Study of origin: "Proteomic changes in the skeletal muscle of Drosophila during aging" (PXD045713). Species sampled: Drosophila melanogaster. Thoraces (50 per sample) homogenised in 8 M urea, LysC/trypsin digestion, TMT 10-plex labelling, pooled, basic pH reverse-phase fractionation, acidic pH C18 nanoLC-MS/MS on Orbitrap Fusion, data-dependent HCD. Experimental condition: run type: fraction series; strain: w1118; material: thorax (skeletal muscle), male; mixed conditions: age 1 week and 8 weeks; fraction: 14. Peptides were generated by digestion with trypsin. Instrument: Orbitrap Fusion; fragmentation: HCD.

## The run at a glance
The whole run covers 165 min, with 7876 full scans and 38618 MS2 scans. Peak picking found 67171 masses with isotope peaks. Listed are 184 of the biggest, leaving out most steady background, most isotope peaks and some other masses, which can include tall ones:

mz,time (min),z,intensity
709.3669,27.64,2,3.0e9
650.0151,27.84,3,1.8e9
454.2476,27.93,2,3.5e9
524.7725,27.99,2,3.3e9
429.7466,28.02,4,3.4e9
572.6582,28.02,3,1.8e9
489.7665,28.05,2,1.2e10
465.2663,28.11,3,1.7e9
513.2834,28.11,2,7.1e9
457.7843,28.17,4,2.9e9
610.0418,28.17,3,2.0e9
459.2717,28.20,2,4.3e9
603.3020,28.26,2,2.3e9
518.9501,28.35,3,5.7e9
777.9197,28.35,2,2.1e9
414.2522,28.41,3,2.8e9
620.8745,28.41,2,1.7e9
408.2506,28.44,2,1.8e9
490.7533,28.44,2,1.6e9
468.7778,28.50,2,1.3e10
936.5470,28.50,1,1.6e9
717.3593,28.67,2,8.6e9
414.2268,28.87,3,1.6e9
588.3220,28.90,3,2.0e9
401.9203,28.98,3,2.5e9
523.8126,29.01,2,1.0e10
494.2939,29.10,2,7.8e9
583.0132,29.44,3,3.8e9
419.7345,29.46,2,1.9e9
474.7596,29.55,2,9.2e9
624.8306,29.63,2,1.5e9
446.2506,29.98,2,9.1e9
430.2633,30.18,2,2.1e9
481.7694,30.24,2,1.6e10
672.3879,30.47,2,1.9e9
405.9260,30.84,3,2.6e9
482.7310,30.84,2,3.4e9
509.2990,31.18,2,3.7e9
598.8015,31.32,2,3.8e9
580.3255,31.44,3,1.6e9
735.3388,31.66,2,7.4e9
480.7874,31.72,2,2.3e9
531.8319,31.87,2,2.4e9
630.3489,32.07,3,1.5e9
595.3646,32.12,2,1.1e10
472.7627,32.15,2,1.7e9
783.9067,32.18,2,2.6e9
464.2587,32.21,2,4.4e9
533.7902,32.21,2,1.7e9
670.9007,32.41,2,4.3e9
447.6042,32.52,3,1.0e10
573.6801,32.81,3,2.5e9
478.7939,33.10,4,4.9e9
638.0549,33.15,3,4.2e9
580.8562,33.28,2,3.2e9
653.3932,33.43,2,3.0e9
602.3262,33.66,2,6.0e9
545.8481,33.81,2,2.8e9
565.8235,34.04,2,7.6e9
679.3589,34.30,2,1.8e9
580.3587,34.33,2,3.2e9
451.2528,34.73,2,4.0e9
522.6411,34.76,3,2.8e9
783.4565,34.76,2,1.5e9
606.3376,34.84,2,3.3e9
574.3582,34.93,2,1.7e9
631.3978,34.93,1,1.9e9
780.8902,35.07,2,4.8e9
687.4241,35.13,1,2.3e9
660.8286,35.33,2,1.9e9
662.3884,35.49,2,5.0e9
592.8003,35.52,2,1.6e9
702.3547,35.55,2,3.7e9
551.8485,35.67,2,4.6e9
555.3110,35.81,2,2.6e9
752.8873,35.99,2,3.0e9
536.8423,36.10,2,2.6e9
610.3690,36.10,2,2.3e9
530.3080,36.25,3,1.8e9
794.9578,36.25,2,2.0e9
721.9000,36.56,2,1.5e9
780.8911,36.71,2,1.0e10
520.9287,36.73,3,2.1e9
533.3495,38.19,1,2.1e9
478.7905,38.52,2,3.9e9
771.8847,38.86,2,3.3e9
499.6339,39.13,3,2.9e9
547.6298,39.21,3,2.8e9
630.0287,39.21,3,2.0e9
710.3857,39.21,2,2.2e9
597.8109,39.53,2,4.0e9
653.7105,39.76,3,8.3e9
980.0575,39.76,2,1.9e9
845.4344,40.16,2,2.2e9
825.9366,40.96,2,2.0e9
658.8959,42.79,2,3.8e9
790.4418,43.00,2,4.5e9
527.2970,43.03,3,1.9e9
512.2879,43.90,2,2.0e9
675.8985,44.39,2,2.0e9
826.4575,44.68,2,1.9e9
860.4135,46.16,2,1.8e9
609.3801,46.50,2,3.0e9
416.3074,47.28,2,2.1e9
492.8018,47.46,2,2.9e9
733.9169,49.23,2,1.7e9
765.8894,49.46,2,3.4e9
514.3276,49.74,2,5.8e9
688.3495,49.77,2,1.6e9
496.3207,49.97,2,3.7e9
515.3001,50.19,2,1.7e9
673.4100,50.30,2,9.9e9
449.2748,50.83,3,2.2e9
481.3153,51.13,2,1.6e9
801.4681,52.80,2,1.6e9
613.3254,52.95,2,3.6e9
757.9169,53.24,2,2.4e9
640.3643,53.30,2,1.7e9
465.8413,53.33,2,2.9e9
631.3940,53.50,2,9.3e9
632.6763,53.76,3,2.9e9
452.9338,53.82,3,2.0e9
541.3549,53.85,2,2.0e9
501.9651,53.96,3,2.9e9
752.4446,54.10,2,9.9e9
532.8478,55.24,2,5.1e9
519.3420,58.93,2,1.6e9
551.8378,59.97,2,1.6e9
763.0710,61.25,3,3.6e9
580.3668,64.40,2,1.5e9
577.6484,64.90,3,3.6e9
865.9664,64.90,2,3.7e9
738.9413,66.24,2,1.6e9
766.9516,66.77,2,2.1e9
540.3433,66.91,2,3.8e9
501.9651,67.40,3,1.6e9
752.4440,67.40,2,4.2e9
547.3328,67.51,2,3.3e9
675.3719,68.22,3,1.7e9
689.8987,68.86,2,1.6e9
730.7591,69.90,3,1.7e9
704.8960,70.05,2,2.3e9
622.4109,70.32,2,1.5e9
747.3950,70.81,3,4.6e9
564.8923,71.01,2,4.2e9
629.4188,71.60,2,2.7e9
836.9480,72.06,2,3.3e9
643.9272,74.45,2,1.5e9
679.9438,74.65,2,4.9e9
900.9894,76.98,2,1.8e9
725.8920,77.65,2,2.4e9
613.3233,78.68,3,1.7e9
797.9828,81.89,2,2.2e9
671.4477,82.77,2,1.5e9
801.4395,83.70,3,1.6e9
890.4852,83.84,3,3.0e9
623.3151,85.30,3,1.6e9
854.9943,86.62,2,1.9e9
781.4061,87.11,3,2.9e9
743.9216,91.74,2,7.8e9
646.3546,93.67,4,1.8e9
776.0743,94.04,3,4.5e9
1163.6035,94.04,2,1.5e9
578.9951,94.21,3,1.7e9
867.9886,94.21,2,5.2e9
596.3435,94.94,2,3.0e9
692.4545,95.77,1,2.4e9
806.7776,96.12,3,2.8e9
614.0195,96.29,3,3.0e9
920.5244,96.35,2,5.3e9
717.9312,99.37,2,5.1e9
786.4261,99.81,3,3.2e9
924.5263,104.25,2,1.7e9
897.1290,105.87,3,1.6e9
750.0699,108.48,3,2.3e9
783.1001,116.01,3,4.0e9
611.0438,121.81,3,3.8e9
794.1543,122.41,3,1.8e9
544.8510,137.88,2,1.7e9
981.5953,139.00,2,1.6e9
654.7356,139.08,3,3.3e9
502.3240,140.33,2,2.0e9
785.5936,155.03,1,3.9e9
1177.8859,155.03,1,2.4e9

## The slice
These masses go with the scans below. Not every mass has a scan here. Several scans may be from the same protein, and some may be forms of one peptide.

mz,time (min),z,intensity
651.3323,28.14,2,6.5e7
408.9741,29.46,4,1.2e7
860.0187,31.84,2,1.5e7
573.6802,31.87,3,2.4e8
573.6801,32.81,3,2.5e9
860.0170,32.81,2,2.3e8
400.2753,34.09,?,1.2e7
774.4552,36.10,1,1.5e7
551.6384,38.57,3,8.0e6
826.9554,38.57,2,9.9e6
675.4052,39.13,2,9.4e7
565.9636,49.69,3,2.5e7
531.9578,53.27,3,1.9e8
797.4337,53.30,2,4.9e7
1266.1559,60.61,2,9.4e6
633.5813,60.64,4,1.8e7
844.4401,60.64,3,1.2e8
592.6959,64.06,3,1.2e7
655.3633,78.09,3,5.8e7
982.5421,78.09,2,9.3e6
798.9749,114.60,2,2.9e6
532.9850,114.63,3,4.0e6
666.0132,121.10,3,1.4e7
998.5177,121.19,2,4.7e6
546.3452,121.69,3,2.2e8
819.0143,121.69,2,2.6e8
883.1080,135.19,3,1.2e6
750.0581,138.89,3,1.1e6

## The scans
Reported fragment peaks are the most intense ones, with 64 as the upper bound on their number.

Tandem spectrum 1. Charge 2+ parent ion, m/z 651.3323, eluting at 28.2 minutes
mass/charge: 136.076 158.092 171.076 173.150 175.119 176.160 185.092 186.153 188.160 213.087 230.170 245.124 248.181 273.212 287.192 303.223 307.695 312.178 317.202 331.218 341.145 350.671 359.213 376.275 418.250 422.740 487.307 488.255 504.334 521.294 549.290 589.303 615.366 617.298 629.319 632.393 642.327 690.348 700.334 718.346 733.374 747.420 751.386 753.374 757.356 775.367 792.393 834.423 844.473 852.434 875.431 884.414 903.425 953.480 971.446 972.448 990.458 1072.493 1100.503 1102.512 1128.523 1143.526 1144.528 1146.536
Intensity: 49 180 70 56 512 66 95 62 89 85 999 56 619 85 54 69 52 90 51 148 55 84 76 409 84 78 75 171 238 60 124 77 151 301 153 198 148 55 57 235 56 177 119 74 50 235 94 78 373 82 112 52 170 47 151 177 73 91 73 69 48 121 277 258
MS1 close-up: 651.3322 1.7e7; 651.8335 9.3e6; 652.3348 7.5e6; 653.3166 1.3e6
Labelled peaks: [(230.170, "tag ion"), (175.119, "y1"), (158.092, "y1-NH3"), (972.448, "y9+i"), (971.446, "y9"), (331.218, "b1"), (642.327, "parent-H2O(2+)"), (549.290, "b3"), (751.386, "b5"), (418.250, "b2"), (852.434, "b6"), (834.423, "b6-H2O"), (753.374, "y7"), (303.223, "a1"), (521.294, "a3"), (245.124, "y2-NH3"), (733.374, "b5-H2O"), (884.414, "y8"), (953.480, "b7")]
What it could be:
1) [TMT6plex]-TSMTTTTSSR | firm
Source protein: Uncharacterized protein, isoform T (CG3950, M9PDW8)

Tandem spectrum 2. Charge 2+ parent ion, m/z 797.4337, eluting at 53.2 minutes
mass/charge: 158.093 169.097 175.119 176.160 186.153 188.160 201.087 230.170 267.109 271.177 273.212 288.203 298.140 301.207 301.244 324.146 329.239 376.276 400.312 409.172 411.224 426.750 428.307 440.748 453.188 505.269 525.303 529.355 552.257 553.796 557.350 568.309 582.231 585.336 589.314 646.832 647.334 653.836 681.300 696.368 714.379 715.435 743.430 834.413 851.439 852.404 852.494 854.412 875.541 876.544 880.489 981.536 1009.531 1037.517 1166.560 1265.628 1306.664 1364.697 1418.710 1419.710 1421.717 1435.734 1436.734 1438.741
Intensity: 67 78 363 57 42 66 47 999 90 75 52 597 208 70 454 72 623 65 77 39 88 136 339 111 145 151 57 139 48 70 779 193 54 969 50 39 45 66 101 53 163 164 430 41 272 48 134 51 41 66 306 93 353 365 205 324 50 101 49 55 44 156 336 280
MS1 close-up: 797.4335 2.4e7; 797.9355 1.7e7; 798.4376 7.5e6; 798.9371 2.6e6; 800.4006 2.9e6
Labelled peaks: [(230.170, "tag ion"), (585.336, "y5"), (557.350, "b3"), (329.239, "b1"), (288.203, "y2"), (301.244, "a1"), (743.430, "b4"), (1037.517, "y8"), (175.119, "y1"), (1009.531, "b6"), (428.307, "b2"), (1265.628, "y10"), (880.489, "b5"), (851.439, "y7"), (298.140, "int. EPA"), (1166.560, "y9"), (568.309, "y5-NH3"), (715.435, "a4"), (714.379, "y6"), (505.269, "b6(2+)"), (453.188, "int. EWH"), (529.355, "a3"), (852.494, "a5"), (440.748, "b5(2+)"), (981.536, "a6"), (267.109, "int. HE"), (411.224, "int. PAEL"), (169.097, "int. PA"), (400.312, "a2"), (271.177, "y2-NH3"), (324.146, "int. WH"), (553.796, "b7(2+)"), (158.093, "y1-NH3"), (653.836, "b9(2+)"), (582.231, "int. EWHE"), (696.368, "y6-H2O"), (1306.664, "b9"), (589.314, "b8(2+)"), (552.257, "int. VEWH"), (201.087, "int. AE"), (834.413, "y7-NH3")]
What it could be:
1) [TMT6plex]-VVEWHEPAELR | firm
Source protein: Black, isoform A (Adc, Q24062)

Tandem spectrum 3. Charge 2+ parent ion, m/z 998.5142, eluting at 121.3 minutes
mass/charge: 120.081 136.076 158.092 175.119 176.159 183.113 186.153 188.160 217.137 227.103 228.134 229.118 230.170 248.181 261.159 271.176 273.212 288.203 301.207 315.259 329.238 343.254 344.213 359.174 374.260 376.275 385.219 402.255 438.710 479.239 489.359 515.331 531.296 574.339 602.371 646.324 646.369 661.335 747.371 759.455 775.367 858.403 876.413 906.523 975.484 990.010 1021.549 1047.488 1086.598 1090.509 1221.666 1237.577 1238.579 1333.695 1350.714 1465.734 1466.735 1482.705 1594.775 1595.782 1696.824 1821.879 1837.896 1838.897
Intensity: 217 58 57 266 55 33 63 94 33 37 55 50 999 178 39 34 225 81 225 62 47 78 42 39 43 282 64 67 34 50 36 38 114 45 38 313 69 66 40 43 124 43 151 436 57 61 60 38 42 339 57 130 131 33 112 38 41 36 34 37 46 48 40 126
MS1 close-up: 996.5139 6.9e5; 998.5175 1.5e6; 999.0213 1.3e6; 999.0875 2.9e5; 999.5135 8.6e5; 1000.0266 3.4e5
Labelled peaks: [(230.170, "tag ion"), (906.523, "y7"), (1090.509, "b8"), (646.324, "b4"), (175.119, "y1"), (301.207, "b1"), (273.212, "a1"), (120.081, "Imm-F"), (876.413, "b6"), (1238.579, "b9+i"), (1237.577, "b9"), (775.367, "b5"), (531.296, "b3"), (1350.714, "y11"), (288.203, "y2"), (646.369, "y5"), (402.255, "b2"), (385.219, "y3-NH3"), (990.010, "parent-NH3(2+)"), (1021.549, "y8"), (158.092, "y1-NH3"), (975.484, "b7"), (1221.666, "y10"), (228.134, "int. LN"), (858.403, "b6-H2O"), (759.455, "y6"), (374.260, "a2"), (1466.735, "y12+i"), (747.371, "a5"), (359.174, "int. MLN"), (261.159, "int. FI"), (515.331, "y4"), (1465.734, "y12"), (1595.782, "b12+i"), (271.176, "y2-NH3"), (1594.775, "b12")]
What it could be:
1) [TMT6plex]-ATEDETVDFIMLNLR | firm
Source protein: sn-1-specific diacylglycerol lipase ABHD11 (CG2059-RA, C1C597)

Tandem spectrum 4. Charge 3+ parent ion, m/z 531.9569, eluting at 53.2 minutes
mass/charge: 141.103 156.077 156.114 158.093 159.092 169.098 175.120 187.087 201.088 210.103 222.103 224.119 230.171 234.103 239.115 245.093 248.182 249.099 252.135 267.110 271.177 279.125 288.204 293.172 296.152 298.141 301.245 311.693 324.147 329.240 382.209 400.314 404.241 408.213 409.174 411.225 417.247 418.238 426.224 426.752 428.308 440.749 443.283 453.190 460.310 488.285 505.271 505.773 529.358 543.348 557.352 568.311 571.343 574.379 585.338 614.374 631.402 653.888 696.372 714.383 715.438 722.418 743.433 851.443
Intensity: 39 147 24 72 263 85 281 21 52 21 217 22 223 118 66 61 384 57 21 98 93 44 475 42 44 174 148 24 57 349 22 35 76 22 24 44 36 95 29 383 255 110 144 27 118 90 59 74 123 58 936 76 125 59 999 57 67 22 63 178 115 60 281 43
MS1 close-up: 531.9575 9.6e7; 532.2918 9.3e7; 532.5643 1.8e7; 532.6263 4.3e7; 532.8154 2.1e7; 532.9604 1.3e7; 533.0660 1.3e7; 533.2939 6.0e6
The same neutral mass as scan 2, in a different charge state and at about the same time. Shared peaks include scan 2's b4, b5(2+), b6(2+), y1, y2, y5, y6 and y7.
Labelled peaks: [(585.338, "y5"), (557.352, "b3"), (288.204, "y2"), (329.240, "b1"), (743.433, "b4"), (175.120, "y1"), (159.092, "Imm-W"), (428.308, "b2"), (230.171, "tag ion"), (714.383, "y6"), (298.141, "int. EPA"), (301.245, "a1"), (529.358, "a3"), (715.438, "a4"), (440.749, "b5(2+)"), (267.110, "int. HE"), (271.177, "y2-NH3"), (488.285, "y4"), (169.098, "int. PA"), (568.311, "y5-NH3"), (505.773, "b6(2+)+i"), (158.093, "y1-NH3"), (239.115, "int. HE-CO"), (696.372, "y6-H2O"), (505.271, "b6(2+)"), (324.147, "int. WH"), (249.099, "int. HE-H2O"), (201.088, "int. AE"), (411.225, "int. PAEL"), (296.152, "int. WH-CO"), (851.443, "y7"), (293.172, "y5(2+)"), (141.103, "int. PA-CO"), (417.247, "y3"), (400.314, "a2"), (426.224, "y7(2+)"), (453.190, "int. EWH")]
What it could be:
1) [TMT6plex]-VVEWHEPAELR | firm
Source protein: Black, isoform A (Adc, Q24062)

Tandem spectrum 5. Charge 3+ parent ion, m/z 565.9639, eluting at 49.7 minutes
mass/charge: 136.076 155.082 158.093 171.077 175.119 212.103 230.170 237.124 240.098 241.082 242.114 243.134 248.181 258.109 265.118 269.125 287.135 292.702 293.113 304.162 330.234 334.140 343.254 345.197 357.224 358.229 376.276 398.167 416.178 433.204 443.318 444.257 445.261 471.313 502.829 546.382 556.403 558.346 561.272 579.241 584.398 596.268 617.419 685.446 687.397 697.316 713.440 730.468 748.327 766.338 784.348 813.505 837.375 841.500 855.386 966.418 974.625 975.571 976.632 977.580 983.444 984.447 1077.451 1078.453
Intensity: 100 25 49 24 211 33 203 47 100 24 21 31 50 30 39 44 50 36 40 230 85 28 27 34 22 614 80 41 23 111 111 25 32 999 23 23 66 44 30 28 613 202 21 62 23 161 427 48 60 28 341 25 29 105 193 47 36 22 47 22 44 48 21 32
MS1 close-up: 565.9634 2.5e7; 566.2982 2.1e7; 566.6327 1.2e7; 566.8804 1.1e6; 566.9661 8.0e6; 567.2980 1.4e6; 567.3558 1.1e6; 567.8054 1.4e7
Labelled peaks: [(471.313, "b2"), (358.229, "b1"), (584.398, "b3"), (713.440, "b4"), (784.348, "y6"), (304.162, "y2"), (175.119, "y1"), (230.170, "tag ion"), (596.268, "y4"), (855.386, "y7"), (697.316, "y5"), (433.204, "y3"), (443.318, "a2"), (841.500, "b5"), (240.098, "int. EQ-H2O"), (136.076, "Imm-Y"), (330.234, "a1"), (556.403, "a3"), (685.446, "a4"), (287.135, "y2-NH3"), (158.093, "y1-NH3"), (984.447, "y8+i"), (237.124, "int. TY-CO"), (966.418, "y8-NH3"), (983.444, "y8"), (293.113, "int. YE"), (265.118, "int. TY"), (243.134, "int. LE"), (258.109, "int. EQ"), (837.375, "y7-H2O"), (766.338, "y6-H2O"), (579.241, "y4-NH3"), (813.505, "a5"), (416.178, "y3-NH3")]
What it could be:
1) [TMT6plex]-QLLEQASTYEER | firm
Source protein: Uncharacterized protein, isoform T (CG3950, M9PDW8)

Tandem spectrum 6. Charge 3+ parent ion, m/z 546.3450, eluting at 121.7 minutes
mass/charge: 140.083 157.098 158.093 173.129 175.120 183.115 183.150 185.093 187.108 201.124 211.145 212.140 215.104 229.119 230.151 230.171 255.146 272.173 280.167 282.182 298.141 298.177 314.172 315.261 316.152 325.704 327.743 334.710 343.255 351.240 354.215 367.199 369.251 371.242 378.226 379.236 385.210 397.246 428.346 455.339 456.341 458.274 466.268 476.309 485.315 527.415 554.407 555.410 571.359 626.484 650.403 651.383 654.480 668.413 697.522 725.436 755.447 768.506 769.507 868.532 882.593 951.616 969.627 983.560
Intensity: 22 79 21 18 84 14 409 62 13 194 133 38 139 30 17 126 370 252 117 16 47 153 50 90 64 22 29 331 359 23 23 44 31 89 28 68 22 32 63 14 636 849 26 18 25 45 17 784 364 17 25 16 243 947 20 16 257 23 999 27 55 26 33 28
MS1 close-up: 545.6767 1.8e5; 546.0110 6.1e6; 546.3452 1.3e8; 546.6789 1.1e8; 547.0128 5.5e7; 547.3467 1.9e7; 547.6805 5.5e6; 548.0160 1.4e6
Labelled peaks: [(769.507, "b5"), (668.413, "y6"), (458.274, "y4"), (555.410, "b3"), (456.341, "b2"), (183.150, "int. PI-CO"), (255.146, "y2-NH3"), (571.359, "y5"), (343.255, "b1"), (334.710, "y6(2+)"), (755.447, "y7"), (272.173, "y2"), (654.480, "b4"), (201.124, "int. IS"), (298.177, "int. ISP"), (215.104, "int. VD"), (211.145, "int. PI"), (230.171, "tag ion"), (280.167, "int. ISP-H2O"), (315.261, "a1"), (371.242, "y3"), (175.120, "y1"), (157.098, "int. SP-CO"), (316.152, "int. DIS"), (428.346, "a2"), (185.093, "int. SP"), (882.593, "b6"), (314.172, "int. VVD"), (298.141, "int. DIS-H2O"), (527.415, "a3"), (969.627, "b7"), (397.246, "int. PISV"), (229.119, "int. DI"), (983.560, "y9"), (378.226, "y7(2+)"), (868.532, "y8"), (951.616, "b7-H2O"), (650.403, "y6-H2O"), (354.215, "y3-NH3"), (385.210, "int. SPIS"), (325.704, "y6-H2O(2+)"), (158.093, "y1-NH3"), (173.129, "int. IS-CO"), (626.484, "a4"), (651.383, "y6-NH3"), (183.115, "int. IS-H2O"), (187.108, "int. SV")]
What it could be:
1) [TMT6plex]-LIVVDISPISVPR | firm
Source protein: sn-1-specific diacylglycerol lipase ABHD11 (CG2059-RA, C1C597)

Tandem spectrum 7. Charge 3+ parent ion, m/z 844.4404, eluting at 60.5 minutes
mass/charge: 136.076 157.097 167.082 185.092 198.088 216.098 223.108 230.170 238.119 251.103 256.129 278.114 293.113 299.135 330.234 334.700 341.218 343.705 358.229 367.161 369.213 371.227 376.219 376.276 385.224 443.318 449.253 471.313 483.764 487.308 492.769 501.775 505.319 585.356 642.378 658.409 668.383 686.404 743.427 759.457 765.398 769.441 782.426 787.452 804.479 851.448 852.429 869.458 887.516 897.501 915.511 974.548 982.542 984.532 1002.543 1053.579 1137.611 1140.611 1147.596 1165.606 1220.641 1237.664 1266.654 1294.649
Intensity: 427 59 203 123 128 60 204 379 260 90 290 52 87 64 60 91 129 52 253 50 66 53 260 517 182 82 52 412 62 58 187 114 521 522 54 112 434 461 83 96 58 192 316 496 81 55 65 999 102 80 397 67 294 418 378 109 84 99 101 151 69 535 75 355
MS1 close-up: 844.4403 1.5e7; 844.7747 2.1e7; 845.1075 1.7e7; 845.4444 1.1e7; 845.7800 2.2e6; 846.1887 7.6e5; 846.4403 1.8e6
Labelled peaks: [(869.458, "y5"), (1237.664, "y9"), (585.356, "b4"), (505.319, "y2"), (376.276, "y1"), (787.452, "b6"), (686.404, "b5"), (668.383, "y3"), (136.076, "Imm-Y"), (984.532, "b8-H2O"), (471.313, "b3"), (915.511, "b7"), (230.170, "tag ion"), (1002.543, "b8"), (1294.649, "b10"), (782.426, "y4"), (982.542, "y6"), (256.129, "int. PSA"), (238.119, "int. PSA-H2O"), (358.229, "b2"), (223.108, "int. SY-CO"), (167.082, "int. PS-H2O"), (769.441, "b6-H2O"), (1165.606, "b9"), (198.088, "int. NT-H2O"), (185.092, "int. PS"), (658.409, "a5"), (1053.579, "y7"), (887.516, "a7"), (1147.596, "b9-H2O"), (1140.611, "y8"), (759.457, "a6"), (251.103, "int. SY"), (293.113, "int. YE"), (1137.611, "a9"), (443.318, "a3"), (897.501, "b7-H2O"), (1266.654, "a10"), (1220.641, "y9-NH3"), (974.548, "a8"), (369.213, "int. PSAI"), (852.429, "y5-NH3"), (330.234, "a2"), (216.098, "int. NT"), (157.097, "int. PS-CO"), (487.308, "y2-H2O"), (851.448, "y5-H2O"), (278.114, "int. NY")]
What it could be:
1) [TMT6plex]-GAINTTQSYEPSAISNYEK[TMT6plex] | firm
Source protein: Presequence protease, mitochondrial (CG3107, Q9V9E3)

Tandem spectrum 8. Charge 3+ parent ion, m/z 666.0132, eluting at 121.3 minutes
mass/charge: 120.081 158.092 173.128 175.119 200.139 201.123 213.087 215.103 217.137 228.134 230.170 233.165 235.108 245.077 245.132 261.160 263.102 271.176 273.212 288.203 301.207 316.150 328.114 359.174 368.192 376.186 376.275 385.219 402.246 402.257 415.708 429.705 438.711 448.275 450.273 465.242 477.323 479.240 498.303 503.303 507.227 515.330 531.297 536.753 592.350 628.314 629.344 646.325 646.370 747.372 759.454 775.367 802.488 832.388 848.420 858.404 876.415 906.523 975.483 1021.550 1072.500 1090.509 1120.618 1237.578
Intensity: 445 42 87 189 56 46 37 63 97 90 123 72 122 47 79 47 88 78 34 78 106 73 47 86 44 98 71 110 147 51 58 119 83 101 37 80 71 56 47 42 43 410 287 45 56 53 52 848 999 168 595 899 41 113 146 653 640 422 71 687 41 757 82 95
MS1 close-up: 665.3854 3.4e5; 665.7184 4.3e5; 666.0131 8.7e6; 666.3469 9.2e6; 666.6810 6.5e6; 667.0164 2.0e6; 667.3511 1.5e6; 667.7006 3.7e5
The same neutral mass as scan 3, in a different charge state and at about the same time. The peaks in common include that scan's b9, y1, y2, y4, y5, y6, y7 and y8.
Labelled peaks: [(646.370, "y5"), (775.367, "b5"), (646.325, "b4"), (1090.509, "b8"), (1021.550, "y8"), (858.404, "b6-H2O"), (876.415, "b6"), (759.454, "y6"), (120.081, "Imm-F"), (906.523, "y7"), (515.330, "y4"), (531.297, "b3"), (175.119, "y1"), (747.372, "a5"), (402.246, "y3"), (848.420, "y14(2+)"), (230.170, "tag ion"), (235.108, "int. DF-CO"), (385.219, "y3-NH3"), (301.207, "b1"), (376.186, "int. DFI"), (217.137, "int. IM-CO"), (1237.578, "b9"), (228.134, "int. LN"), (263.102, "int. DF"), (173.128, "int. TV-CO"), (359.174, "int. MLN"), (1120.618, "y9"), (245.132, "int. IM"), (271.176, "y2-NH3"), (288.203, "y2"), (316.150, "int. TVD"), (233.165, "int. FI-CO"), (975.483, "b7"), (215.103, "int. VD"), (200.139, "int. LN-CO"), (628.314, "b4-H2O"), (629.344, "y5-NH3"), (402.257, "b2"), (498.303, "y4-NH3"), (245.077, "int. ED"), (261.160, "int. FI"), (201.123, "int. TV"), (507.227, "int. DFIM"), (503.303, "a3"), (158.092, "y1-NH3"), (1072.500, "b8-H2O"), (273.212, "a1")]
What it could be:
1) [TMT6plex]-ATEDETVDFIMLNLR | firm
Source protein: sn-1-specific diacylglycerol lipase ABHD11 (CG2059-RA, C1C597)

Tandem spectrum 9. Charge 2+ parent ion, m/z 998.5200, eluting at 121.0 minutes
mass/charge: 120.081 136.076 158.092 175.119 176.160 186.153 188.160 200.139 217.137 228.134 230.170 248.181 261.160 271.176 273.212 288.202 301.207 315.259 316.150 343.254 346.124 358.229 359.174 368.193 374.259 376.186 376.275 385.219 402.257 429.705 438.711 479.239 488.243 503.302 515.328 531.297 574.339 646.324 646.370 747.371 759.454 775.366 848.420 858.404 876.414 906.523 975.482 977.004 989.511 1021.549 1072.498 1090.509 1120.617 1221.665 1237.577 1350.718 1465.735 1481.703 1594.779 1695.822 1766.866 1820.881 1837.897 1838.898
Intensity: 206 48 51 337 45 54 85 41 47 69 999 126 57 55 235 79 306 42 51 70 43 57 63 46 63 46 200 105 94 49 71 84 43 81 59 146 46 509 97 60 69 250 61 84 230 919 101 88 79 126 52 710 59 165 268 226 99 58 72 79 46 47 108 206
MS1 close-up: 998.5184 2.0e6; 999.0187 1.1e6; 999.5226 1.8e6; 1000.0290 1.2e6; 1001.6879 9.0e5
Same neutral mass as scan 8, at another charge and at about the same time. The peaks in common include that scan's y2, y4, y5, y6, y7, y8, y9 and y14(2+).
Labelled peaks: [(230.170, "tag ion"), (906.523, "y7"), (1090.509, "b8"), (646.324, "b4"), (175.119, "y1"), (301.207, "b1"), (1237.577, "b9"), (775.366, "b5"), (273.212, "a1"), (876.414, "b6"), (1350.718, "y11"), (120.081, "Imm-F"), (1221.665, "y10"), (531.297, "b3"), (1021.549, "y8"), (385.219, "y3-NH3"), (975.482, "b7"), (1465.735, "y12"), (646.370, "y5"), (402.257, "b2"), (858.404, "b6-H2O"), (503.302, "a3"), (1695.822, "y14"), (288.202, "y2"), (989.511, "parent-H2O(2+)"), (1594.779, "b12"), (228.134, "int. LN"), (759.454, "y6"), (359.174, "int. MLN"), (374.259, "a2"), (848.420, "y14(2+)"), (747.371, "a5"), (1120.617, "y9"), (515.328, "y4"), (1481.703, "b11"), (261.160, "int. FI"), (271.176, "y2-NH3"), (1072.498, "b8-H2O"), (316.150, "int. TVD"), (158.092, "y1-NH3"), (376.186, "int. DFI"), (346.124, "int. TED"), (200.139, "int. LN-CO")]
What it could be:
1) [TMT6plex]-ATEDETVDFIMLNLR | firm
Source protein: sn-1-specific diacylglycerol lipase ABHD11 (CG2059-RA, C1C597)

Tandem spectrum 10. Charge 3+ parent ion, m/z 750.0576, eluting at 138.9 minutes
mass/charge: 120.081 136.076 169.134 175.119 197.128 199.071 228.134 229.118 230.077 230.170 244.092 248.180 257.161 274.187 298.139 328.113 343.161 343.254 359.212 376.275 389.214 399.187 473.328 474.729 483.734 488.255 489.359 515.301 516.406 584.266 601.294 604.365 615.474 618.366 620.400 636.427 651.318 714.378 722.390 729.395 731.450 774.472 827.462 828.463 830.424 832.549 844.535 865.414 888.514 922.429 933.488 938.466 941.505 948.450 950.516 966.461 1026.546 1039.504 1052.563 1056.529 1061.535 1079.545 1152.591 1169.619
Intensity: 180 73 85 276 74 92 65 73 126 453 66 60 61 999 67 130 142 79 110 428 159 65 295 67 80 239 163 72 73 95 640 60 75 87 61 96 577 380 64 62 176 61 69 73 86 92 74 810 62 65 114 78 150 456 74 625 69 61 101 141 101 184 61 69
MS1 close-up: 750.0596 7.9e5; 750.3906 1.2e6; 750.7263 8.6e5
Labelled peaks: [(274.187, "y2"), (865.414, "b5"), (601.294, "y5"), (966.461, "b6"), (651.318, "b3"), (948.450, "b6-H2O"), (230.170, "tag ion"), (714.378, "y6"), (175.119, "y1"), (488.255, "b2"), (1079.545, "b7"), (389.214, "y3"), (941.505, "y8"), (343.161, "int. LDN"), (1056.529, "y9"), (328.113, "int. PDD"), (230.077, "int. DN"), (359.212, "b1"), (1061.535, "b7-H2O"), (584.266, "y5-NH3"), (938.466, "a6"), (229.118, "int. LD"), (136.076, "Imm-Y"), (828.463, "y7+i"), (1169.619, "y10"), (827.462, "y7"), (228.134, "int. NL"), (1039.504, "y9-NH3"), (1152.591, "y10-NH3"), (257.161, "y2-NH3")]
What it could be:
1) [TMT6plex]-EEYVDTILDNLLPDDVR | firm
Source protein: Tubulin tyrosine ligase-like 4B, isoform B (TTLL4B, Q9VQV6)

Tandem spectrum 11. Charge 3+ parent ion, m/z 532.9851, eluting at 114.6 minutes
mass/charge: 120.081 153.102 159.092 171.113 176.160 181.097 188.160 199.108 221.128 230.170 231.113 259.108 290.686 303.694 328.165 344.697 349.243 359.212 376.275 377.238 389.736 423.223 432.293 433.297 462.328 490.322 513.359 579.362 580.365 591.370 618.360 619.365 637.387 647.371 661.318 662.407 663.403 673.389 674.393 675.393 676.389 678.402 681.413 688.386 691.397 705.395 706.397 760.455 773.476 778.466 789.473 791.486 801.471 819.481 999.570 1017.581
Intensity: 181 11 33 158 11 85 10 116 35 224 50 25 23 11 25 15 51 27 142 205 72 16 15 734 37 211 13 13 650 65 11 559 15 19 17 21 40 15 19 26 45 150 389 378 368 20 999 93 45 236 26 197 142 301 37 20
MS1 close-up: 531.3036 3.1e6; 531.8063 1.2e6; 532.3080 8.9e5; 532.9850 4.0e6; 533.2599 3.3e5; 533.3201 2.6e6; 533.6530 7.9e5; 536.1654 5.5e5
Labelled peaks: [(706.397, "b4"), (433.297, "y2"), (580.365, "y3"), (619.365, "b3"), (681.413, "y4"), (688.386, "b4-H2O"), (819.481, "b5"), (778.466, "y5"), (230.170, "tag ion"), (490.322, "b2"), (377.238, "b1"), (791.486, "a5"), (120.081, "Imm-F"), (171.113, "int. PT-CO"), (678.402, "a4"), (376.275, "y1"), (801.471, "b5-H2O"), (199.108, "int. PT"), (760.455, "y5-H2O"), (181.097, "int. PT-H2O"), (389.736, "y5(2+)"), (591.370, "a3"), (349.243, "a1"), (663.403, "y4-H2O"), (462.328, "a2"), (999.570, "b7-H2O"), (290.686, "y3(2+)"), (1017.581, "b7")]
What it could be:
1) [TMT6plex]-FLESLPTFGK[TMT6plex] | firm
Source protein: Presequence protease, mitochondrial (CG3107, Q9V9E3)

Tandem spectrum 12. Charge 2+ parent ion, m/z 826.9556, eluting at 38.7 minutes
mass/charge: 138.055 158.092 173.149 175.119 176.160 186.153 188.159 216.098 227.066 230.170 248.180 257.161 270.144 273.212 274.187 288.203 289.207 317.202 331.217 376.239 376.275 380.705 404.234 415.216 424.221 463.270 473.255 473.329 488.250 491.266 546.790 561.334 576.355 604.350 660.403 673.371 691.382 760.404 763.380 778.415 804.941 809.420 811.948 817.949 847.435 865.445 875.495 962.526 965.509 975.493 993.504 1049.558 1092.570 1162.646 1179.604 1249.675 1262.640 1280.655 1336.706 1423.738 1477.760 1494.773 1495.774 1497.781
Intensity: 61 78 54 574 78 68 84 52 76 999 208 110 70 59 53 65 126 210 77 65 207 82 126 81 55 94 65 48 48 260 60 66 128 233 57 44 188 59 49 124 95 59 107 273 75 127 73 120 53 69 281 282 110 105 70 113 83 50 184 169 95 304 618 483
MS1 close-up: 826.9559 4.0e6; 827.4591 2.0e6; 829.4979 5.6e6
Labelled peaks: [(230.170, "tag ion"), (175.119, "y1"), (1049.558, "y10"), (993.504, "b8"), (817.949, "parent-H2O(2+)"), (491.266, "b3"), (604.350, "b4"), (317.202, "b1"), (691.382, "b5"), (1336.706, "y13"), (576.355, "a4"), (865.445, "b7"), (289.207, "a1"), (404.234, "b2"), (778.415, "b6"), (962.526, "y9"), (1249.675, "y12"), (1092.570, "b9"), (257.161, "y2-NH3"), (1162.646, "y11"), (463.270, "a3"), (1262.640, "b11-H2O"), (158.092, "y1-NH3"), (847.435, "b7-H2O"), (875.495, "y8"), (1179.604, "b10"), (975.493, "b8-H2O"), (561.334, "y5"), (473.255, "b3-H2O"), (376.239, "a2"), (760.404, "b6-H2O"), (660.403, "y6"), (965.509, "a8"), (274.187, "y2"), (216.098, "int. SQ"), (1280.655, "b11"), (673.371, "b5-H2O")]
What it could be:
1) [TMT6plex]-SSSLSSSQVSTVVR | firm
Source protein: Uncharacterized protein, isoform T (CG3950, M9PDW8)

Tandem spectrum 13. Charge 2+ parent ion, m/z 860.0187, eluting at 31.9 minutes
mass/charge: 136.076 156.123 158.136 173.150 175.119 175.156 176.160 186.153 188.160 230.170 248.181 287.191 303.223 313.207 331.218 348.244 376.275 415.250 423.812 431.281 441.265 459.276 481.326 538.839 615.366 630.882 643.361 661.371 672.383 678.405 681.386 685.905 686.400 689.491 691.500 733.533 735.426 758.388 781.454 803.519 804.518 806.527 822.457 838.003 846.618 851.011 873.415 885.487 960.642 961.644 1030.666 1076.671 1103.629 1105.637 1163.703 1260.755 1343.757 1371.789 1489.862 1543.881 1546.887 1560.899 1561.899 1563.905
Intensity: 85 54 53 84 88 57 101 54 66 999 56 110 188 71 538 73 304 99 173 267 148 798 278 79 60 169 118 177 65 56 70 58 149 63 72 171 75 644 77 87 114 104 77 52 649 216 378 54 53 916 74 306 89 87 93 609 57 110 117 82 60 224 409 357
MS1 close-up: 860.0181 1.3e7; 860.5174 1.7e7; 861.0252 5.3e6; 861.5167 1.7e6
Labelled peaks: [(230.170, "tag ion"), (961.644, "y4"), (459.276, "b2"), (846.618, "y3"), (758.388, "b5"), (1260.755, "y7"), (331.218, "b1"), (873.415, "b6"), (1076.671, "y5"), (376.275, "y1"), (481.326, "y4(2+)"), (431.281, "a2"), (851.011, "parent-H2O(2+)"), (303.223, "a1"), (733.533, "y2"), (630.882, "y7(2+)"), (686.400, "y8-NH3(2+)"), (441.265, "b2-H2O"), (643.361, "b4"), (1371.789, "y8-NH3"), (1163.703, "y6"), (538.839, "y5(2+)"), (672.383, "b8(2+)"), (615.366, "a4"), (685.905, "y8-H2O(2+)"), (1343.757, "b8"), (885.487, "int. PSDDLK[TMT6plex]")]
What it could be:
1) [TMT6plex]-TQPSDDLK[TMT6plex]K[TMT6plex] | firm
Source protein: Superoxide dismutase [Mn], mitochondrial (Sod2, Q00637)

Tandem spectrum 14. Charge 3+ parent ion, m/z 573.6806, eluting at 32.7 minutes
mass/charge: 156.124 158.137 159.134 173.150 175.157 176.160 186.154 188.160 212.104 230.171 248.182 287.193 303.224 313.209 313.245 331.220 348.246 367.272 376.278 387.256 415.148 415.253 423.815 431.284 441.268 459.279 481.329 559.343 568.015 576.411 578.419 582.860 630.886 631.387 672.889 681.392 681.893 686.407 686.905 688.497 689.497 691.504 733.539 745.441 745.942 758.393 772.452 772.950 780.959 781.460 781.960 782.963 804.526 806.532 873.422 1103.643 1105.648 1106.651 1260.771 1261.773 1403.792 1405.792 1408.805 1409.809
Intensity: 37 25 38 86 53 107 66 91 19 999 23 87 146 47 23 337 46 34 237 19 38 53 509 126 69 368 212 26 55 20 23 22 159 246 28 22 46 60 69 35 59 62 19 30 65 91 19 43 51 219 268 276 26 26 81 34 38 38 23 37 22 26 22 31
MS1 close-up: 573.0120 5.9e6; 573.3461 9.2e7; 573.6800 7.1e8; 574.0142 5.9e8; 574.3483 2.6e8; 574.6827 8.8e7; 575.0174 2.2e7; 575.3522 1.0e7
The same neutral mass as scan 13, at another charge. The peaks in common include scan 13's b2, b5, b6, y1, y2, y4(2+), y7 and y7(2+).
Labelled peaks: [(230.171, "tag ion"), (423.815, "y3(2+)"), (459.279, "b2"), (331.220, "b1"), (631.387, "y7(2+)+i"), (376.278, "y1"), (481.329, "y4(2+)"), (630.886, "y7(2+)"), (303.224, "a1"), (431.284, "a2"), (758.393, "b5"), (873.422, "b6"), (441.268, "b2-H2O"), (686.905, "y8-NH3(2+)+i"), (686.407, "y8-NH3(2+)"), (415.148, "int. PSDD"), (367.272, "y2(2+)"), (1260.771, "y7"), (733.539, "y2")]
What it could be:
1) [TMT6plex]-TQPSDDLK[TMT6plex]K[TMT6plex] | firm
Source protein: Superoxide dismutase [Mn], mitochondrial (Sod2, Q00637)

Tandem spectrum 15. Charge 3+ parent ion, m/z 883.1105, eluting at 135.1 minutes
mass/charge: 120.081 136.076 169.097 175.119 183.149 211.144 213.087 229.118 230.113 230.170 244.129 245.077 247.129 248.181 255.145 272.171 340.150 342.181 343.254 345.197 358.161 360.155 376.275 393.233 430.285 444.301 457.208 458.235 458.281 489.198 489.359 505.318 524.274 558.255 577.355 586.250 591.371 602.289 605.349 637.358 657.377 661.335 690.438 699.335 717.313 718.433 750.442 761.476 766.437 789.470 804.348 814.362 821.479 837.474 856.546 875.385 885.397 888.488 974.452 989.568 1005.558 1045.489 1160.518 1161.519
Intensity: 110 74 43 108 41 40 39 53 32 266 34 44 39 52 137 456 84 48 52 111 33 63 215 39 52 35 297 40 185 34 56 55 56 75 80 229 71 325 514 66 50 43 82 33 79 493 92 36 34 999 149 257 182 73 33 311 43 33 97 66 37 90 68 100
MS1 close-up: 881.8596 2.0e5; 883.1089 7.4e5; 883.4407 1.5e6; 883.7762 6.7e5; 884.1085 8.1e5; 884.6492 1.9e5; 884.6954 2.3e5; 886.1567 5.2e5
Labelled peaks: [(789.470, "b5"), (605.349, "b3"), (718.433, "b4"), (272.171, "y2"), (602.289, "y6"), (875.385, "y9"), (457.208, "int. PPFD"), (230.170, "tag ion"), (586.250, "int. PPFDE"), (458.281, "b2"), (804.348, "y8"), (255.145, "y2-NH3"), (345.197, "b1"), (120.081, "Imm-F"), (175.119, "y1"), (974.452, "y10"), (1045.489, "y11"), (340.150, "int. DEL-H2O"), (690.438, "a4"), (577.355, "a3"), (717.313, "y7"), (1160.518, "y12"), (360.155, "int. PFD"), (229.118, "int. LD"), (430.285, "a2"), (342.181, "int. PPF"), (245.077, "int. DE"), (169.097, "int. AP"), (458.235, "y4"), (761.476, "a5"), (489.198, "int. PFDE"), (699.335, "int. PPFDEL"), (358.161, "int. DEL")]
What it could be:
1) [TMT6plex]-DLFIAPPFDELDAVASDGSGEPR | firm
Source protein: LD36006p (Dmel\CG2519, Q9VNC9)

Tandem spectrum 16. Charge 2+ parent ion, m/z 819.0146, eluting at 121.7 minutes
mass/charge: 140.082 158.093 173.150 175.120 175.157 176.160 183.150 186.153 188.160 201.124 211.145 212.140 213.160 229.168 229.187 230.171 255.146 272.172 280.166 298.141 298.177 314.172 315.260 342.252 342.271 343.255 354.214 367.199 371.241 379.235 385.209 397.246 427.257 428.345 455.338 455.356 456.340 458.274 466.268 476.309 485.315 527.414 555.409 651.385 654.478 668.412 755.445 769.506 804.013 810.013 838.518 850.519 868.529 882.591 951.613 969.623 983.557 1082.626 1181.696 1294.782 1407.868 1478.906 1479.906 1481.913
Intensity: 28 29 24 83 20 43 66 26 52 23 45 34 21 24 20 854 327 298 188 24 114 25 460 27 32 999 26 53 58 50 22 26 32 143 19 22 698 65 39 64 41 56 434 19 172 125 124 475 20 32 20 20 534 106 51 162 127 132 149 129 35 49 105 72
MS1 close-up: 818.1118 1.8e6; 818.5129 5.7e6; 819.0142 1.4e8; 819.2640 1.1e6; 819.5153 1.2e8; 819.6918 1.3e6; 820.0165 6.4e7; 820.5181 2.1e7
Same neutral mass as scan 6, in a different charge state and at about the same time. Recurring here: scan 6's y1, y2, y3, y4, y6, y7, y8 and y9.
Labelled peaks: [(343.255, "b1"), (230.171, "tag ion"), (456.340, "b2"), (868.529, "y8"), (769.506, "b5"), (315.260, "a1"), (555.409, "b3"), (255.146, "y2-NH3"), (272.172, "y2"), (280.166, "int. ISP-H2O"), (654.478, "b4"), (969.623, "b7"), (1181.696, "y11"), (428.345, "a2"), (1082.626, "y10"), (1294.782, "y12"), (983.557, "y9"), (668.412, "y6"), (755.445, "y7"), (298.177, "int. ISP"), (882.591, "b6"), (175.120, "y1"), (183.150, "int. PI-CO"), (458.274, "y4"), (371.241, "y3"), (527.414, "a3"), (951.613, "b7-H2O"), (211.145, "int. PI"), (810.013, "parent-H2O(2+)"), (427.257, "int. IVVD"), (158.093, "y1-NH3"), (354.214, "y3-NH3"), (397.246, "int. PISV"), (314.172, "int. VVD"), (201.124, "int. IS"), (385.209, "int. SPIS"), (213.160, "int. IV"), (850.519, "y8-H2O"), (651.385, "y6-NH3")]
What it could be:
1) [TMT6plex]-LIVVDISPISVPR | firm
Source protein: sn-1-specific diacylglycerol lipase ABHD11 (CG2059-RA, C1C597)

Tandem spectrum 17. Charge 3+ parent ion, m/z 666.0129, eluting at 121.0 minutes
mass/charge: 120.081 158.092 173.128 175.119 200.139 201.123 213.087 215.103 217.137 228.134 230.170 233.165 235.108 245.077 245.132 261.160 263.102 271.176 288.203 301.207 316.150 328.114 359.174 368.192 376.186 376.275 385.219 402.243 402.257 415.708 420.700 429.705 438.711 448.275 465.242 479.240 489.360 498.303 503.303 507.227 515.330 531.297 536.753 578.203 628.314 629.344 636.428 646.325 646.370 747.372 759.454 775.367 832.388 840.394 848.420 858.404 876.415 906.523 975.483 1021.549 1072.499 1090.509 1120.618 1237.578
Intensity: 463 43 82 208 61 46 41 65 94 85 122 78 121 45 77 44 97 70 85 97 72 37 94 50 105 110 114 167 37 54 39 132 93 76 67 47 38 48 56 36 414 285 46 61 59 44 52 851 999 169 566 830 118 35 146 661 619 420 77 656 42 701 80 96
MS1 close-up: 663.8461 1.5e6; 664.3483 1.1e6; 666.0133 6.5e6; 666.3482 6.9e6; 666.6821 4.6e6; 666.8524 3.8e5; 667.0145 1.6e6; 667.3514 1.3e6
The same precursor as scan 8 and at about the same time. Shared peaks include that scan's y3, y4, y5, y6, y7, y8, y9 and y14(2+).
Labelled peaks: [(646.370, "y5"), (646.325, "b4"), (775.367, "b5"), (1090.509, "b8"), (858.404, "b6-H2O"), (1021.549, "y8"), (876.415, "b6"), (759.454, "y6"), (120.081, "Imm-F"), (906.523, "y7"), (515.330, "y4"), (531.297, "b3"), (175.119, "y1"), (747.372, "a5"), (402.243, "y3"), (848.420, "y14(2+)"), (230.170, "tag ion"), (235.108, "int. DF-CO"), (385.219, "y3-NH3"), (376.186, "int. DFI"), (301.207, "b1"), (263.102, "int. DF"), (1237.578, "b9"), (217.137, "int. IM-CO"), (359.174, "int. MLN"), (228.134, "int. LN"), (288.203, "y2"), (173.128, "int. TV-CO"), (1120.618, "y9"), (233.165, "int. FI-CO"), (245.132, "int. IM"), (975.483, "b7"), (316.150, "int. TVD"), (271.176, "y2-NH3"), (215.103, "int. VD"), (200.139, "int. LN-CO"), (628.314, "b4-H2O"), (503.303, "a3"), (498.303, "y4-NH3"), (201.123, "int. TV"), (245.077, "int. ED"), (629.344, "y5-NH3"), (261.160, "int. FI"), (158.092, "y1-NH3"), (1072.499, "b8-H2O"), (402.257, "b2"), (507.227, "int. DFIM")]
What it could be:
1) [TMT6plex]-ATEDETVDFIMLNLR | firm
Source protein: sn-1-specific diacylglycerol lipase ABHD11 (CG2059-RA, C1C597)

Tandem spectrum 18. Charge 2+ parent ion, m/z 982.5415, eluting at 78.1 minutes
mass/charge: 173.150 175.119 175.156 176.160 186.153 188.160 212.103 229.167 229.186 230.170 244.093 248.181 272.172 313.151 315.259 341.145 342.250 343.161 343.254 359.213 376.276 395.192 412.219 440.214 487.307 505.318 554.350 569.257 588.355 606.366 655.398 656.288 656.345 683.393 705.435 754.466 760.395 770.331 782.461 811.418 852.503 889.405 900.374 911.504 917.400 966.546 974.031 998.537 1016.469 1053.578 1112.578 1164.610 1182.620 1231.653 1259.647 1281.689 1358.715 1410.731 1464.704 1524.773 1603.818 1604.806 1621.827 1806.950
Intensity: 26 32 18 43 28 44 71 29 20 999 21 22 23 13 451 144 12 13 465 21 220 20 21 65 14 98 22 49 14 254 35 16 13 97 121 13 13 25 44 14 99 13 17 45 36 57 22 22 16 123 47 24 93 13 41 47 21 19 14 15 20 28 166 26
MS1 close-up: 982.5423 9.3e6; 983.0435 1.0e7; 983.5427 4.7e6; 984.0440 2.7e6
Labelled peaks: [(230.170, "tag ion"), (343.254, "b1"), (315.259, "a1"), (606.366, "y3"), (376.276, "y1"), (1621.827, "y12"), (341.145, "int. PNE"), (1053.578, "y7"), (705.435, "y4"), (852.503, "y5"), (505.318, "y2"), (683.393, "b4"), (1182.620, "y8"), (212.103, "int. PN"), (440.214, "int. PNEV"), (966.546, "y6"), (569.257, "int. PNEVE"), (1281.689, "y9"), (1112.578, "b8"), (911.504, "b6"), (782.461, "b5"), (1259.647, "b9"), (655.398, "a4"), (1604.806, "y12-NH3"), (1164.610, "y8-H2O"), (554.350, "b3"), (974.031, "parent-NH3(2+)"), (998.537, "b7"), (244.093, "int. NE"), (1358.715, "b10"), (1603.818, "y12-H2O"), (1410.731, "y10"), (656.288, "int. PNEVES"), (1524.773, "y11"), (811.418, "y12(2+)"), (487.307, "y2-H2O"), (588.355, "y3-H2O"), (343.161, "int. NEV"), (754.466, "a5"), (1231.653, "a9")]
What it could be:
1) [TMT6plex]-IPNEVESNFVTEK[TMT6plex] | firm
Source protein: Uncharacterized protein, isoform T (CG3950, M9PDW8)

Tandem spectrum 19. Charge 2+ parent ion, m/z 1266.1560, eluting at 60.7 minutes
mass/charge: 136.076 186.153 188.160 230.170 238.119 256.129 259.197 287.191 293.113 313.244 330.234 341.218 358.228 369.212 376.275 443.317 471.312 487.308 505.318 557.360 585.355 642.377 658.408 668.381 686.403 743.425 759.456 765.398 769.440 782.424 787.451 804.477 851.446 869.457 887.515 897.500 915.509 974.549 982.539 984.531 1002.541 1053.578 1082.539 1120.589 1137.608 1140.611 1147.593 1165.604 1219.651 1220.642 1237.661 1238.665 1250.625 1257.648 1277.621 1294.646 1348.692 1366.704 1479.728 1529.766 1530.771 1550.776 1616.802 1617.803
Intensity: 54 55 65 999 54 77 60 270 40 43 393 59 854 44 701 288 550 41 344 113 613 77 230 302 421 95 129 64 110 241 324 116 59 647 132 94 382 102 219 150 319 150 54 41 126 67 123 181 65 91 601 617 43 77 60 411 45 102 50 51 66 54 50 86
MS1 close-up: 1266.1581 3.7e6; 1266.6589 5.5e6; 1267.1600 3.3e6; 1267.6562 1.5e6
The same neutral mass as scan 7, at another charge and at about the same time. Recurring here: that scan's y2, y3, y4, y5, y6, y7, y8 and y9.
Labelled peaks: [(230.170, "tag ion"), (358.228, "b2"), (376.275, "y1"), (869.457, "y5"), (1238.665, "y9+i"), (585.355, "b4"), (1237.661, "y9"), (471.312, "b3"), (686.403, "b5"), (1294.646, "b10"), (330.234, "a2"), (915.509, "b7"), (505.318, "y2"), (787.451, "b6"), (1002.541, "b8"), (668.381, "y3"), (443.317, "a3"), (287.191, "b1"), (782.424, "y4"), (658.408, "a5"), (982.539, "y6"), (1165.604, "b9"), (984.531, "b8-H2O"), (1053.578, "y7"), (887.515, "a7"), (759.456, "a6"), (1137.608, "a9"), (1147.593, "b9-H2O"), (557.360, "a4"), (769.440, "b6-H2O"), (974.549, "a8"), (1366.704, "y10"), (897.500, "b7-H2O"), (1220.642, "y9-NH3"), (1617.803, "y12+i"), (1257.648, "parent-NH3(2+)"), (256.129, "int. PSA"), (1140.611, "y8"), (1530.771, "y11+i"), (1219.651, "y9-H2O"), (1277.621, "b10-NH3"), (259.197, "a1"), (851.446, "y5-H2O"), (238.119, "int. PSA-H2O"), (136.076, "Imm-Y"), (1529.766, "y11"), (1616.802, "y12"), (1348.692, "y10-H2O"), (369.212, "int. PSAI"), (487.308, "y2-H2O"), (293.113, "int. YE")]
What it could be:
1) [TMT6plex]-GAINTTQSYEPSAISNYEK[TMT6plex] | firm
Source protein: Presequence protease, mitochondrial (CG3107, Q9V9E3)

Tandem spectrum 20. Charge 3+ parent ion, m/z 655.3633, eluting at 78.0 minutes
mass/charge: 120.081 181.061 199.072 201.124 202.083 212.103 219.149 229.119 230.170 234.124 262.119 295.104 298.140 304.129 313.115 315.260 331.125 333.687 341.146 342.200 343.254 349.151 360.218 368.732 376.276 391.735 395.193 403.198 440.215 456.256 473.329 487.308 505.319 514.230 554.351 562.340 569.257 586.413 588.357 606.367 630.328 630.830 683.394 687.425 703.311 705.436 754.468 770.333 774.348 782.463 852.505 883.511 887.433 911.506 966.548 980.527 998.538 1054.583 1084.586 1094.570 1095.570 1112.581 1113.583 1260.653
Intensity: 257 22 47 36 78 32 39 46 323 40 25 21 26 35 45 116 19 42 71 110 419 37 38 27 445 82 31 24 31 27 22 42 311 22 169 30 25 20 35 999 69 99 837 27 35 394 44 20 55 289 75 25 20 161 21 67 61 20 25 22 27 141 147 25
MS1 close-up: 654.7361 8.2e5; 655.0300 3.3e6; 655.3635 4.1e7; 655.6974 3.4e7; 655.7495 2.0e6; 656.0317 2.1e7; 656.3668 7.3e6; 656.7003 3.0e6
The same neutral mass as scan 18, in a different charge state and at about the same time. Recurring here: scan 18's b7, b8, y1, y2, y3, y4, y5 and y6.
Labelled peaks: [(606.367, "y3"), (683.394, "b4"), (376.276, "y1"), (343.254, "b1"), (705.436, "y4"), (230.170, "tag ion"), (505.319, "y2"), (782.463, "b5"), (120.081, "Imm-F"), (554.351, "b3"), (911.506, "b6"), (1113.583, "b8+i"), (1112.581, "b8"), (315.260, "a1"), (202.083, "int. SN"), (852.505, "y5"), (341.146, "int. PNE"), (980.527, "b7-H2O"), (998.538, "b7"), (229.119, "int. EV"), (313.115, "int. ESN-H2O"), (754.468, "a5"), (487.308, "y2-H2O"), (234.124, "int. NF-CO"), (349.151, "int. SNF"), (201.124, "int. VT"), (588.357, "y3-H2O"), (212.103, "int. PN"), (440.215, "int. PNEV"), (687.425, "y4-H2O"), (1095.570, "b8-H2O+i"), (569.257, "int. PNEVE"), (883.511, "a6"), (1084.586, "a8"), (262.119, "int. NF"), (1094.570, "b8-H2O"), (966.548, "y6"), (331.125, "int. ESN")]
What it could be:
1) [TMT6plex]-IPNEVESNFVTEK[TMT6plex] | firm
Source protein: Uncharacterized protein, isoform T (CG3950, M9PDW8)

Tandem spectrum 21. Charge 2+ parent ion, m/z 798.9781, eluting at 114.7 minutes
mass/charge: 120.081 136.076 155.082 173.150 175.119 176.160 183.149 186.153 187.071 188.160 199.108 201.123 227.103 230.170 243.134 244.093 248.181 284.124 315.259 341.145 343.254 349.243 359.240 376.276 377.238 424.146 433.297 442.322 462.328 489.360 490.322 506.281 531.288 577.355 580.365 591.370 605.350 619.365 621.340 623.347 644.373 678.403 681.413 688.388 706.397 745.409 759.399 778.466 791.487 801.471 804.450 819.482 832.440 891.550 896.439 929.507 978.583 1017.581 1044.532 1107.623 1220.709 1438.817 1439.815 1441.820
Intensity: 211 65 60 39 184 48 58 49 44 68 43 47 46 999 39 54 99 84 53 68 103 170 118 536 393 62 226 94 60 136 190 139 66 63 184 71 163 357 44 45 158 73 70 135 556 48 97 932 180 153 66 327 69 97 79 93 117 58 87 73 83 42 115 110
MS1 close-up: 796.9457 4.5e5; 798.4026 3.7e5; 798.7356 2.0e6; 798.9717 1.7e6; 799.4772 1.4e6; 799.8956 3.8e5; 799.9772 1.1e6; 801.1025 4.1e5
The same neutral mass as scan 11, in a different charge state and at about the same time. Shared peaks include scan 11's b4, b5, b7, y1, y2, y3, y4 and y5.
Labelled peaks: [(230.170, "tag ion"), (778.466, "y5"), (706.397, "b4"), (376.276, "y1"), (377.238, "b1"), (619.365, "b3"), (819.482, "b5"), (433.297, "y2"), (120.081, "Imm-F"), (490.322, "b2"), (580.365, "y3"), (791.487, "a5"), (349.243, "a1"), (801.471, "b5-H2O"), (688.388, "b4-H2O"), (978.583, "y7"), (891.550, "y6"), (1220.709, "y9"), (1107.623, "y8"), (678.403, "a4"), (591.370, "a3"), (681.413, "y4"), (462.328, "a2"), (1017.581, "b7"), (201.123, "int. SL"), (199.108, "int. PT"), (243.134, "int. LE")]
What it could be:
1) [TMT6plex]-FLESLPTFGK[TMT6plex] | firm
Source protein: Presequence protease, mitochondrial (CG3107, Q9V9E3)

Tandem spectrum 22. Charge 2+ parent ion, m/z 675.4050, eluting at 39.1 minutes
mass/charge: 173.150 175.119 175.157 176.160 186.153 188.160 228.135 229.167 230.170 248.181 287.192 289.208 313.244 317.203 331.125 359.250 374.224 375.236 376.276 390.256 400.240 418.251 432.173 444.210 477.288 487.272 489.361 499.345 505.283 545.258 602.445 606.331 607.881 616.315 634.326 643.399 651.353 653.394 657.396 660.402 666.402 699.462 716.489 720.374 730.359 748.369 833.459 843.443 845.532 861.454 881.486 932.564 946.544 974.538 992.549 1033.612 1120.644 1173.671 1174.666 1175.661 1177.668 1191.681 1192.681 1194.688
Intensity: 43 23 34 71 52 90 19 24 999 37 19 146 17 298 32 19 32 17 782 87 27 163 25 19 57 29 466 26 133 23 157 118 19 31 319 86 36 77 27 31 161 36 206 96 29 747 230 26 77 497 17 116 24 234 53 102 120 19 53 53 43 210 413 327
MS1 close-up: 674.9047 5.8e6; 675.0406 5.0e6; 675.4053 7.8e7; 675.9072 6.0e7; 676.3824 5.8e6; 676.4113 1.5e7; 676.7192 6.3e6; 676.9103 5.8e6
Labelled peaks: [(230.170, "tag ion"), (376.276, "y1"), (748.369, "b5"), (861.454, "b6"), (489.361, "y2"), (634.326, "b4"), (317.203, "b1"), (974.538, "b7"), (833.459, "a6"), (716.489, "y4"), (418.251, "b2"), (666.402, "parent-H2O(2+)"), (602.445, "y3"), (289.208, "a1"), (505.283, "b3"), (606.331, "a4"), (932.564, "y6"), (1033.612, "y7"), (720.374, "a5"), (390.256, "a2"), (845.532, "y5"), (477.288, "a3"), (699.462, "y4-NH3"), (331.125, "int. SEN"), (616.315, "b4-H2O"), (487.272, "b3-H2O"), (730.359, "b5-H2O"), (400.240, "b2-H2O"), (843.443, "b6-H2O"), (432.173, "int. TSEN"), (946.544, "a7"), (359.250, "y1-NH3"), (444.210, "int. SENI"), (228.135, "int. NI")]
What it could be:
1) [TMT6plex]-STSENIIK[TMT6plex] | firm
Source protein: Uncharacterized protein, isoform T (CG3950, M9PDW8)

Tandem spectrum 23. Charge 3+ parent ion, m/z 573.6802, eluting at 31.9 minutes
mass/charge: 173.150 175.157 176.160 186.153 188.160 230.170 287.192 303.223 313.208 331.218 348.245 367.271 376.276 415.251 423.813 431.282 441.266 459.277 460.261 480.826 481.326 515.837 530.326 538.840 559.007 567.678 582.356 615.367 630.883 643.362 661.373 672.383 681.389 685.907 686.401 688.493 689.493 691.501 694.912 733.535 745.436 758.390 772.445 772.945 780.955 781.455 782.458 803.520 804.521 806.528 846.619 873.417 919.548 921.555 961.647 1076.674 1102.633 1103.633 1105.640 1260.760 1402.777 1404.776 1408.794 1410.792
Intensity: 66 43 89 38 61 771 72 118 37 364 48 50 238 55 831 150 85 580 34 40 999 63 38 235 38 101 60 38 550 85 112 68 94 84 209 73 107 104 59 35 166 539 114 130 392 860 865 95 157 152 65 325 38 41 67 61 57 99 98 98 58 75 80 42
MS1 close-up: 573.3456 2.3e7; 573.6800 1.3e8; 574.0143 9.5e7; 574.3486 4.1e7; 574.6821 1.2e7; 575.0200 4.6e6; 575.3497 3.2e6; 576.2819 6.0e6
The same precursor as scan 14. Recurring here: that scan's b6, y1, y2, y2(2+), y3(2+), y4(2+), y7 and y7(2+).
Labelled peaks: [(481.326, "y4(2+)"), (423.813, "y3(2+)"), (230.170, "tag ion"), (459.277, "b2"), (630.883, "y7(2+)"), (758.390, "b5"), (331.218, "b1"), (873.417, "b6"), (376.276, "y1"), (538.840, "y5(2+)"), (686.401, "y8-NH3(2+)"), (431.282, "a2"), (303.223, "a1"), (567.678, "parent-H2O(3+)"), (1260.760, "y7"), (643.362, "b4"), (441.266, "b2-H2O"), (685.907, "y8-H2O(2+)"), (672.383, "b8(2+)"), (961.647, "y4"), (846.619, "y3"), (1076.674, "y5"), (582.356, "y6(2+)"), (694.912, "y8(2+)"), (367.271, "y2(2+)"), (530.326, "y5-NH3(2+)"), (615.367, "a4"), (733.535, "y2")]
What it could be:
1) [TMT6plex]-TQPSDDLK[TMT6plex]K[TMT6plex] | firm
Source protein: Superoxide dismutase [Mn], mitochondrial (Sod2, Q00637)

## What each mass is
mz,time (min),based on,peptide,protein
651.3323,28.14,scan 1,[TMT6plex]-TSMTTTTSSR,"Uncharacterized protein, isoform T (M9PDW8)"
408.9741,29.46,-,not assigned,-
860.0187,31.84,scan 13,[TMT6plex]-TQPSDDLK[TMT6plex]K[TMT6plex],Sod2
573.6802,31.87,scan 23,[TMT6plex]-TQPSDDLK[TMT6plex]K[TMT6plex],Sod2
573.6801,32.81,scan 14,[TMT6plex]-TQPSDDLK[TMT6plex]K[TMT6plex],Sod2
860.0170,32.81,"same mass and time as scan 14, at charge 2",[TMT6plex]-TQPSDDLK[TMT6plex]K[TMT6plex],Sod2
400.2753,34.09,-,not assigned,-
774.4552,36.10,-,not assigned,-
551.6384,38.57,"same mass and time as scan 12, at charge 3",[TMT6plex]-SSSLSSSQVSTVVR,"Uncharacterized protein, isoform T (M9PDW8)"
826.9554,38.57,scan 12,[TMT6plex]-SSSLSSSQVSTVVR,"Uncharacterized protein, isoform T (M9PDW8)"
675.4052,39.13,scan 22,[TMT6plex]-STSENIIK[TMT6plex],"Uncharacterized protein, isoform T (M9PDW8)"
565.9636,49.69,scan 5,[TMT6plex]-QLLEQASTYEER,"Uncharacterized protein, isoform T (M9PDW8)"
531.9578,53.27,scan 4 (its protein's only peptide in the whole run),[TMT6plex]-VVEWHEPAELR,Adc (rests on one peptide)
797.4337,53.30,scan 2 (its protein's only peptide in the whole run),[TMT6plex]-VVEWHEPAELR,Adc (rests on one peptide)
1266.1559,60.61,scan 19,[TMT6plex]-GAINTTQSYEPSAISNYEK[TMT6plex],CG3107
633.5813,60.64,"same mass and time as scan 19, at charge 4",[TMT6plex]-GAINTTQSYEPSAISNYEK[TMT6plex],CG3107
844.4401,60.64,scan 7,[TMT6plex]-GAINTTQSYEPSAISNYEK[TMT6plex],CG3107
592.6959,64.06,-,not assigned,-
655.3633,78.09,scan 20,[TMT6plex]-IPNEVESNFVTEK[TMT6plex],"Uncharacterized protein, isoform T (M9PDW8)"
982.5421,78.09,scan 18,[TMT6plex]-IPNEVESNFVTEK[TMT6plex],"Uncharacterized protein, isoform T (M9PDW8)"
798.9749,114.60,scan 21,[TMT6plex]-FLESLPTFGK[TMT6plex],CG3107
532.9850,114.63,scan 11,[TMT6plex]-FLESLPTFGK[TMT6plex],CG3107
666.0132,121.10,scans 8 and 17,[TMT6plex]-ATEDETVDFIMLNLR,sn-1-specific diacylglycerol lipase ABHD11 (C1C597)
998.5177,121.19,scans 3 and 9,[TMT6plex]-ATEDETVDFIMLNLR,sn-1-specific diacylglycerol lipase ABHD11 (C1C597)
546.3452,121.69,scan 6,[TMT6plex]-LIVVDISPISVPR,sn-1-specific diacylglycerol lipase ABHD11 (C1C597)
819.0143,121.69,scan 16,[TMT6plex]-LIVVDISPISVPR,sn-1-specific diacylglycerol lipase ABHD11 (C1C597)
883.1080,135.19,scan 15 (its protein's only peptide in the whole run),[TMT6plex]-DLFIAPPFDELDAVASDGSGEPR,LD36006p (Q9VNC9) (rests on one peptide)
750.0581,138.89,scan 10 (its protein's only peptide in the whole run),[TMT6plex]-EEYVDTILDNLLPDDVR,TTLL4B (rests on one peptide)

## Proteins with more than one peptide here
- Scans 1, 5, 12, 18, 20 and 22: 5 peptides of Uncharacterized protein, isoform T (CG3950, M9PDW8). These scans cover residues 1523-1535, 1791-1798, 3151-3162, 3323-3336 and 4884-4893 of its 5182 residues.
- Scans 3, 6, 8, 9, 16 and 17: 2 peptides of sn-1-specific diacylglycerol lipase ABHD11 (CG2059-RA, C1C597). These scans cover residues 149-161 and 198-212 of its 310 residues.
- Scans 7, 11, 19 and 21: 2 peptides of Presequence protease, mitochondrial (CG3107, Q9V9E3). These scans cover residues 804-832 of its 1034 residues.